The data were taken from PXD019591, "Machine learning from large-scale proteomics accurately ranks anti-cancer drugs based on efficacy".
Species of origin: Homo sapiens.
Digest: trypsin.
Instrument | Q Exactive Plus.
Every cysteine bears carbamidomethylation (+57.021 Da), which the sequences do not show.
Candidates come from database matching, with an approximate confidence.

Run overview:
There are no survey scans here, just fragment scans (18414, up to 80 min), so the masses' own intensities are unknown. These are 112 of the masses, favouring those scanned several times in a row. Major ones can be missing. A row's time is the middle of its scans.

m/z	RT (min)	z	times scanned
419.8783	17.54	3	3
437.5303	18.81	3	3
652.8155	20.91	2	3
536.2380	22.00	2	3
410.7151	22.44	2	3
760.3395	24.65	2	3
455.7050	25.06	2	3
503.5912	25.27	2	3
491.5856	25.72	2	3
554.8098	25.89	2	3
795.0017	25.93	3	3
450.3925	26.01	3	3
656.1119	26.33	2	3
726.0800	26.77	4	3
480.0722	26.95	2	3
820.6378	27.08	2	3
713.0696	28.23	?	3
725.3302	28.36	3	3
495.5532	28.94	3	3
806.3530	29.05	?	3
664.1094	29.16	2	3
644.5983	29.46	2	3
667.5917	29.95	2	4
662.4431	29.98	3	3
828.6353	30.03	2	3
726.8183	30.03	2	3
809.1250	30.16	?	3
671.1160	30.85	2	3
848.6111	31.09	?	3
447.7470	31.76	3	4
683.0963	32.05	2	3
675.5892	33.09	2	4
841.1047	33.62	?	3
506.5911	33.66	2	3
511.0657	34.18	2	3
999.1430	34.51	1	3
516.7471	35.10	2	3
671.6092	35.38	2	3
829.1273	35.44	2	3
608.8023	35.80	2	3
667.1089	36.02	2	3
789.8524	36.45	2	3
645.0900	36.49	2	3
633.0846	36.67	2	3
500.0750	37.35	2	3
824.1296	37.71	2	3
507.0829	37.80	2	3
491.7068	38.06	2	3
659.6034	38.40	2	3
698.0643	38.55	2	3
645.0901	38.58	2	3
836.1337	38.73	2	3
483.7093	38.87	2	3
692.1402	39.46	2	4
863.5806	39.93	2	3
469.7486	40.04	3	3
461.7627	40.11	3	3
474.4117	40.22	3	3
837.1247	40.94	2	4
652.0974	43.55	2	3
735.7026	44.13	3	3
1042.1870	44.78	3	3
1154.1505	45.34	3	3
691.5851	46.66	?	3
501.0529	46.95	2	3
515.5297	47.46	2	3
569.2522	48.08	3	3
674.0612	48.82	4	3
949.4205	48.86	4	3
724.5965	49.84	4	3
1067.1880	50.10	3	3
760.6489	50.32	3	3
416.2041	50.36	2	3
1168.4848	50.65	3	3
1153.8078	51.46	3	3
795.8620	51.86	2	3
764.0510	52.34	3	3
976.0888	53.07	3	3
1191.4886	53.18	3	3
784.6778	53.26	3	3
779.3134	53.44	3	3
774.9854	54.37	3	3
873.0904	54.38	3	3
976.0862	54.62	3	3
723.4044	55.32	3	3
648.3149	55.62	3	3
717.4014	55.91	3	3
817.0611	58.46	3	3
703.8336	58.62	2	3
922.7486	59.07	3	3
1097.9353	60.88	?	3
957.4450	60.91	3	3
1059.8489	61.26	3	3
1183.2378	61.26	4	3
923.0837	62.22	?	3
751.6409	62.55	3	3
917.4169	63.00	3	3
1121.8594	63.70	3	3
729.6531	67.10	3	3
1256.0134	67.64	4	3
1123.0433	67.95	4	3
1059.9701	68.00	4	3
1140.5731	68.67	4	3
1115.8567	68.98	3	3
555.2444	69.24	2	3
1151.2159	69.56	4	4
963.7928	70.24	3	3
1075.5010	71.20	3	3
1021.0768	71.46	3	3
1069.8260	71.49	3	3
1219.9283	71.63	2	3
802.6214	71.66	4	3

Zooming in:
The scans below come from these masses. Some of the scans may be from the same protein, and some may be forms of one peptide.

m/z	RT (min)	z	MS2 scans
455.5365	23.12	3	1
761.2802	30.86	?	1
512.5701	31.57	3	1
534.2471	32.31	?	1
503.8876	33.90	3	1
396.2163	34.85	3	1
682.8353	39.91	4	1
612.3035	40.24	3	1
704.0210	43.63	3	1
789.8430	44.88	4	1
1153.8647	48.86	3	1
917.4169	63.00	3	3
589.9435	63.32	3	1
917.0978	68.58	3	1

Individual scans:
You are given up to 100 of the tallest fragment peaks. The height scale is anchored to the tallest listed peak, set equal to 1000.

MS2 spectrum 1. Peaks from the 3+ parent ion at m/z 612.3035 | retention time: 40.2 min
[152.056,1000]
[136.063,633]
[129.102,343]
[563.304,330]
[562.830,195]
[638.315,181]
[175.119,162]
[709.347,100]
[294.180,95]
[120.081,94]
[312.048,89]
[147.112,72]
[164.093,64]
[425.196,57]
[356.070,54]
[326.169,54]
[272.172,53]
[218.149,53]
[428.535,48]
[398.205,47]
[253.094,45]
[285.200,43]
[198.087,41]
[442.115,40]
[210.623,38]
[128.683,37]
Possible sequences: no confident match

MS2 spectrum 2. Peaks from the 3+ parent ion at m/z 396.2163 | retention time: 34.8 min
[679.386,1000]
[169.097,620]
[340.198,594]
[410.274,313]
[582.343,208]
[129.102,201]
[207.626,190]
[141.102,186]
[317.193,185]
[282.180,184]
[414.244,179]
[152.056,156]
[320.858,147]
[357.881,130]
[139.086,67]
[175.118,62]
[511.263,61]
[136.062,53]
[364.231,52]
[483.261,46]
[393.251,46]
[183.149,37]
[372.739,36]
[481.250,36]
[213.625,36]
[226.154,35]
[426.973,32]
Possible sequences:
1. KPALPVS(+79.97)PAAR (confidence 0.99)
Protein: Kanadaptin (SLC4A1AP, Q9BWU0)
Interpreted peaks: y1 = 175.118; y3 = 317.193; y4 = 414.244; y4²⁺ = 207.626; y9²⁺ = 481.250; b2 = 226.154; b4 = 410.274; y5-H3PO4 = 483.261; y7-H3PO4 = 679.386; y7-H3PO4²⁺ = 340.198; b4-NH3 = 393.251; internal PA-CO = 141.102; internal PA = 169.097; internal PAL = 282.180

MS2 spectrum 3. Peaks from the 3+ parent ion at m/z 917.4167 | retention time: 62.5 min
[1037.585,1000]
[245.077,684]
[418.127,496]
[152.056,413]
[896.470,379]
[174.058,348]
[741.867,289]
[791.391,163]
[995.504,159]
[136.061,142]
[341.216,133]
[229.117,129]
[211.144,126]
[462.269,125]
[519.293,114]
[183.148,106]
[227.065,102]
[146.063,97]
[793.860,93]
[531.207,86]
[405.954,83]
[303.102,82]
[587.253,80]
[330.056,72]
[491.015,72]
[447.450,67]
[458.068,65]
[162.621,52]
Possible sequences:
1. (+42.01)-MEDLDQSPLVSSSDS(+79.97)PPRPQPAFK (confidence 0.50)
2. (+42.01)-MEDLDQSPLVS(+79.97)SSDSPPRPQPAFK (confidence 0.15)
3. (+42.01)-MEDLDQSPLVSSS(+79.97)DSPPRPQPAFK (confidence 0.10)
4. (+42.01)-MEDLDQSPLVSS(+79.97)SDSPPRPQPAFK (confidence 0.10)
Protein: Reticulon-4 (RTN4, Q9NQC3)
Interpreted peaks (first sequence): y4 = 462.269; y9 = 1037.585; y9²⁺ = 519.293; b1 = 174.058; b2 = 303.102; b3 = 418.127; b4 = 531.207; y14-H3PO4²⁺ = 741.867; y17-H3PO4²⁺ = 896.470; a1 = 146.063; internal PL-CO = 183.148; internal PL = 211.144; internal ED-H2O = 227.065; internal DL = 229.117; internal ED = 245.077

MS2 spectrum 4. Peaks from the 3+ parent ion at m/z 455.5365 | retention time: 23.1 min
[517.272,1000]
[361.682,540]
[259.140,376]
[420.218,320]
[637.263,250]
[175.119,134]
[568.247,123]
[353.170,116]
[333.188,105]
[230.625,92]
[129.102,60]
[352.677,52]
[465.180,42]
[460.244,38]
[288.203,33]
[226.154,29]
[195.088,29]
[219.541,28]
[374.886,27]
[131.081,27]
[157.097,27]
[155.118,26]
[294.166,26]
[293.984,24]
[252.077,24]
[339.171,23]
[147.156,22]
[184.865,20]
Possible sequences:
1. ATHGSNS(+79.97)LPSSAR (confidence 0.80)
2. ATHGS(+79.97)NSLPSSAR (confidence 0.10)
Protein: Disks large homolog 5 (DLG5, Q8TDM6)
Interpreted peaks (first sequence): y1 = 175.119; y3 = 333.188; y4 = 420.218; y5 = 517.272; y5²⁺ = 259.140; b6 = 568.247; b7-H3PO4 = 637.263; internal HG = 195.088

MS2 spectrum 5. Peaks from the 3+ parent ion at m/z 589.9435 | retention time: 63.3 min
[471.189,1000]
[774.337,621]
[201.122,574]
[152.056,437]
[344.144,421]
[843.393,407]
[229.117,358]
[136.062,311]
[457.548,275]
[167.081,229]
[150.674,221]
Possible sequences:
1. DLDLLASVPS(+79.97)PSSSGSR (confidence 0.30)
2. DLDLLASVPSPSSS(+79.97)GSR (confidence 0.10)
3. DLDLLASVPSPSSSGS(+79.97)R (confidence 0.10)
4. DLDLLASVPSPSS(+79.97)SGSR (confidence 0.05)
Protein: Stromal membrane-associated protein 2 (SMAP2, Q8WU79), if the peptide is right
Interpreted peaks (first sequence): y9²⁺ = 471.189; b2 = 229.117; b3 = 344.144; y9-H3PO4 = 843.393; a2 = 201.122

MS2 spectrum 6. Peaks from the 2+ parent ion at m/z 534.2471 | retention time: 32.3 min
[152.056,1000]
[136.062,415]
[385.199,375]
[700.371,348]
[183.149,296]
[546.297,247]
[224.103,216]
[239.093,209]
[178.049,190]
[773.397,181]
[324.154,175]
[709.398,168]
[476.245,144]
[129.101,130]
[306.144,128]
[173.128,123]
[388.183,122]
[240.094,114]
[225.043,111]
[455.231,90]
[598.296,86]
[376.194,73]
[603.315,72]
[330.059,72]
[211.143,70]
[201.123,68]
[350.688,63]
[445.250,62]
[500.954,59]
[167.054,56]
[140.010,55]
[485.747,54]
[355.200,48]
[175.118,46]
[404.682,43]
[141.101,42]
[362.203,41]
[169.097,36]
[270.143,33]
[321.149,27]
Possible sequences:
1. SLS(+79.97)PGTGGGVR (confidence 0.99)
Protein: PHD finger protein 1 (PHF1, O43189)
Interpreted peaks: y1 = 175.118; y5 = 445.250; y6 = 546.297; y7 = 603.315; y8 = 700.371; y8²⁺ = 350.688; b2 = 201.123; y9-H3PO4²⁺ = 385.199; b3-H3PO4 = 270.143; a2 = 173.128

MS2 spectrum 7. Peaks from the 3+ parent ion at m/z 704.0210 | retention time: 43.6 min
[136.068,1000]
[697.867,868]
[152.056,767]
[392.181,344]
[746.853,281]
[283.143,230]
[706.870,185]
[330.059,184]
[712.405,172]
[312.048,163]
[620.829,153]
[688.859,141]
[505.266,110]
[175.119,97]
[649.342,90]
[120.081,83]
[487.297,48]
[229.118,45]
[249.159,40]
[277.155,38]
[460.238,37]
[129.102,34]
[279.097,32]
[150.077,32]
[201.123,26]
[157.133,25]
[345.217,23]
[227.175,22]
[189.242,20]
Possible sequences:
1. IDYLLPGPGPAHS(+79.97)PQPSKR (confidence 0.99)
Protein: Disks large homolog 5 (DLG5, Q8TDM6)
Interpreted peaks: y1 = 175.119; y4 = 487.297; y6 = 712.405; y14²⁺ = 746.853; b2 = 229.118; b3 = 392.181; b4 = 505.266; y12-H3PO4²⁺ = 620.829; y13-H3PO4²⁺ = 649.342; y14-H3PO4²⁺ = 697.867; a2 = 201.123; internal LL = 227.175; internal YL-CO = 249.159; internal YL = 277.155; internal DY = 279.097

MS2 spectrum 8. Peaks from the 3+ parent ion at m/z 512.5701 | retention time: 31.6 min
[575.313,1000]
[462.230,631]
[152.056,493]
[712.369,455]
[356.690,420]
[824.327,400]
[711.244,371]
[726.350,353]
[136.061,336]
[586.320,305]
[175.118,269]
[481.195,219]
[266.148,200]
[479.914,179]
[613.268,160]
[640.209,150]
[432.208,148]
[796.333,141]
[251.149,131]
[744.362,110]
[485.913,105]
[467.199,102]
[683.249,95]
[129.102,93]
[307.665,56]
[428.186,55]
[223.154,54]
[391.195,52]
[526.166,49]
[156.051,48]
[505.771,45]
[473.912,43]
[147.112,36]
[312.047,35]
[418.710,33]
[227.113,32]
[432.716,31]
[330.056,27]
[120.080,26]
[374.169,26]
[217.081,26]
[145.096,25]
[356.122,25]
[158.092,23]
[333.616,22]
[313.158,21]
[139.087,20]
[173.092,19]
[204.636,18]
Possible sequences:
1. SRS(+79.97)DNALHLASER (confidence 0.75)
2. S(+79.97)RSDNALHLASER (confidence 0.20)
Protein: Prickle-like protein 2 (PRICKLE2, Q7Z3G6)
Interpreted peaks (first sequence): y1 = 175.118; y3 = 391.195; y4 = 462.230; y5 = 575.313; y6 = 712.369; y6²⁺ = 356.690; y9²⁺ = 505.771; b4 = 526.166; b5 = 640.209; b6 = 711.244; b6²⁺ = 356.122; b7 = 824.327; b8²⁺ = 481.195; y1-NH3 = 158.092; y3-NH3 = 374.169; b2-NH3 = 227.113; b3-H3PO4 = 313.158; b4-H3PO4 = 428.186; b6-H3PO4 = 613.268; b7-H3PO4 = 726.350; b8-H3PO4²⁺ = 432.208; a6 = 683.249; a7 = 796.333; prec-H3PO4³⁺ = 479.914; internal SE = 217.081; internal LH-CO = 223.154; internal LH = 251.149

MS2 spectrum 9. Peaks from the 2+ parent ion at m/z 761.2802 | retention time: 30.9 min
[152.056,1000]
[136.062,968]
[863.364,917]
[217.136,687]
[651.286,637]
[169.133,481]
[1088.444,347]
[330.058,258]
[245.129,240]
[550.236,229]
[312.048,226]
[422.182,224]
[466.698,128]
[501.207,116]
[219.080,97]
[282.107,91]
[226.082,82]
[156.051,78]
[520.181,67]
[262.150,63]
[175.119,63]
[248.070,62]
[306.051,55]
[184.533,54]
Possible sequences:
1. IMSCS(+79.97)PDTQCSR (confidence 0.95)
Protein: (E3-independent) E2 ubiquitin-conjugating enzyme (UBE2O, Q9C0C9)
Interpreted peaks: y1 = 175.119; y2 = 262.150; y3 = 422.182; y4 = 550.236; y5 = 651.286; y7 = 863.364; b2 = 245.129; y8-H3PO4²⁺ = 466.698; a2 = 217.136; internal MS = 219.080; internal SC = 248.070

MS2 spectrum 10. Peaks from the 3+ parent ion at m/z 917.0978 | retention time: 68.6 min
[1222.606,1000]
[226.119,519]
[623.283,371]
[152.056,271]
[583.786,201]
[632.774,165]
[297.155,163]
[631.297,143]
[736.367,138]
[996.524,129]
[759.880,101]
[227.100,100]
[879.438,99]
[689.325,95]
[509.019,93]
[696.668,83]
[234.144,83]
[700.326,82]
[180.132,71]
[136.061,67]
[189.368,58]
Possible sequences:
1. T(+79.97)PSYSISSTLNPQAPEFILGCTASK (confidence 0.35)
2. TPSYS(+79.97)ISSTLNPQAPEFILGCTASK (confidence 0.15)
3. TPS(+79.97)YSISSTLNPQAPEFILGCTASK (confidence 0.10)
4. TPSYSISS(+79.97)TLNPQAPEFILGCTASK (confidence 0.10)
Protein: Ubiquitin carboxyl-terminal hydrolase 10 (USP10, Q14694), if the peptide is right
Interpreted peaks (first sequence): y2 = 234.144; y6 = 623.283; y7 = 736.367; y9 = 996.524; y11 = 1222.606; y14²⁺ = 759.880; b6-H3PO4 = 631.297; internal PQ = 226.119; internal PQA = 297.155

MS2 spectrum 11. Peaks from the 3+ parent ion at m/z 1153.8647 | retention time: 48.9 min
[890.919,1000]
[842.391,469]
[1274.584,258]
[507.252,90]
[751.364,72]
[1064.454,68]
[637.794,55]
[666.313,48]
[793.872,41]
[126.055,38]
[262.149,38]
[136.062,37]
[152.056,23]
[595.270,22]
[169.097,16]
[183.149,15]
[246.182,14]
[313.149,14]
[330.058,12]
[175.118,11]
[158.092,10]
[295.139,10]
Possible sequences:
1. APVSSTESVIQSNT(+79.97)PTPPPSQPLNETAEEESR (confidence 0.30)
2. APVS(+79.97)STESVIQSNTPTPPPSQPLNETAEEESR (confidence 0.15)
3. APVSS(+79.97)TESVIQSNTPTPPPSQPLNETAEEESR (confidence 0.10)
4. APVSSTES(+79.97)VIQSNTPTPPPSQPLNETAEEESR (confidence 0.10)
Protein: Echinoderm microtubule-associated protein-like 4 (EML4, Q9HC35), if the peptide is right
Interpreted peaks (first sequence): y1 = 175.118; y2 = 262.149; y9 = 1064.454; y11 = 1274.584; y11²⁺ = 637.794; y14²⁺ = 793.872; y15²⁺ = 842.391; y16²⁺ = 890.919; b2 = 169.097; y1-NH3 = 158.092; internal PSQ-H2O = 295.139; internal PSQ = 313.149; internal PPPSQ = 507.252

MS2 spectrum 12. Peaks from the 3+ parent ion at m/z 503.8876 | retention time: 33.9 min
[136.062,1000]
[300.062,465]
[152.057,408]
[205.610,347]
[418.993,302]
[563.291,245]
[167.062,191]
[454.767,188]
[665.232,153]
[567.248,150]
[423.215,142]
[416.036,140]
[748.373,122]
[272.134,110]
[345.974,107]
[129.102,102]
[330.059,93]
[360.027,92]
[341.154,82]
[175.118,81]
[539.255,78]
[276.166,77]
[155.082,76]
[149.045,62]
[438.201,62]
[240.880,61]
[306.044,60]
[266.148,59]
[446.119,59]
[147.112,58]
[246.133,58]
Possible sequences:
1. DRS(+79.97)PEPGQTWTR (confidence 0.99)
Protein: Neuroblast differentiation-associated protein AHNAK (AHNAK, Q09666)
Interpreted peaks: y1 = 175.118; y2 = 276.166; y4 = 563.291; y6 = 748.373; y7²⁺ = 423.215; b2 = 272.134; b5 = 665.232; b3-H3PO4 = 341.154; b5-H3PO4 = 567.248

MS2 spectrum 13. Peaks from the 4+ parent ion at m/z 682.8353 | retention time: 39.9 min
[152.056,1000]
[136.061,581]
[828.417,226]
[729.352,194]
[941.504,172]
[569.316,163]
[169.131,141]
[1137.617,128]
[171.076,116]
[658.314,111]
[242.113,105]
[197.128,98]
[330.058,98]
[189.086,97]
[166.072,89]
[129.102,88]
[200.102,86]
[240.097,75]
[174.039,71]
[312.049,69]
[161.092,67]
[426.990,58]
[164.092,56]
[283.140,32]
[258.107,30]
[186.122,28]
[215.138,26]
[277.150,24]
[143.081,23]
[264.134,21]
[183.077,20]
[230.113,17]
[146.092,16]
Possible sequences: unknown

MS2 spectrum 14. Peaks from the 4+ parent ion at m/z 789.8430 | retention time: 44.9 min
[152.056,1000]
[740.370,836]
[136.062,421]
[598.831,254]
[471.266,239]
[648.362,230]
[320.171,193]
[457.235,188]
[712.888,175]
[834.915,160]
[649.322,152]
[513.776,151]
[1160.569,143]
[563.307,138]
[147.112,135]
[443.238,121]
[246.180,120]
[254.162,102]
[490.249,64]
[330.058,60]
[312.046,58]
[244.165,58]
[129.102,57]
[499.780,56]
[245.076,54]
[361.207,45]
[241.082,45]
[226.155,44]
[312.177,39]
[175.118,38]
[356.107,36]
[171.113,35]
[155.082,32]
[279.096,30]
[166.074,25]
Possible sequences:
1. GPVHISGQHLVAVEEDAES(+79.97)EDEEEEDVK (confidence 0.90)
Protein: Nucleophosmin (NPM1, P06748)
Interpreted peaks: y1 = 147.112; y2 = 246.180; y3 = 361.207; y4 = 490.249; b2 = 155.082; b9²⁺ = 457.235; b10²⁺ = 513.776; b11²⁺ = 563.307; b12²⁺ = 598.831; b13²⁺ = 648.362; b14²⁺ = 712.888; b16²⁺ = 834.915; y1-H2O = 129.102; a3 = 226.155

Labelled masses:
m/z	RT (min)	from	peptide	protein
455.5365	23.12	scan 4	ATHGSNS(+79.97)LPSSAR (site uncertain)	DLG5
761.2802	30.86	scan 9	IMSCS(+79.97)PDTQCSR	UBE2O
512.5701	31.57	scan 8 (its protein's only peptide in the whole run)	SRS(+79.97)DNALHLASER (site uncertain)	PRICKLE2 (rests on one peptide)
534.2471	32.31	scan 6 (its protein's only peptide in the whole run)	SLS(+79.97)PGTGGGVR	PHF1 (rests on one peptide)
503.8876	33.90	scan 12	DRS(+79.97)PEPGQTWTR	AHNAK
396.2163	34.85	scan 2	KPALPVS(+79.97)PAAR	SLC4A1AP
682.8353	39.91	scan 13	unassigned	-
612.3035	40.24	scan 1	unassigned	-
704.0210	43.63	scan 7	IDYLLPGPGPAHS(+79.97)PQPSKR	DLG5
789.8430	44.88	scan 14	GPVHISGQHLVAVEEDAES(+79.97)EDEEEEDVK	NPM1
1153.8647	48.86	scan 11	APVSSTESVIQSNT(+79.97)PTPPPSQPLNETAEEESR (only a guess)	EML4, if the peptide is right
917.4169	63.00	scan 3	(+42.01)-MEDLDQSPLVSSSDS(+79.97)PPRPQPAFK (site uncertain)	RTN4
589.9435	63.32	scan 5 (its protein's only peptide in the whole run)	DLDLLASVPS(+79.97)PSSSGSR (only a guess)	SMAP2, if the peptide is right (rests on one peptide)
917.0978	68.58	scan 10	T(+79.97)PSYSISSTLNPQAPEFILGCTASK (only a guess)	USP10, if the peptide is right

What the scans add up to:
- Scans 4 and 7: 2 peptides of Disks large homolog 5 (DLG5, Q8TDM6). These scans cover residues 988-1006 and 1248-1260 of its 1919 residues.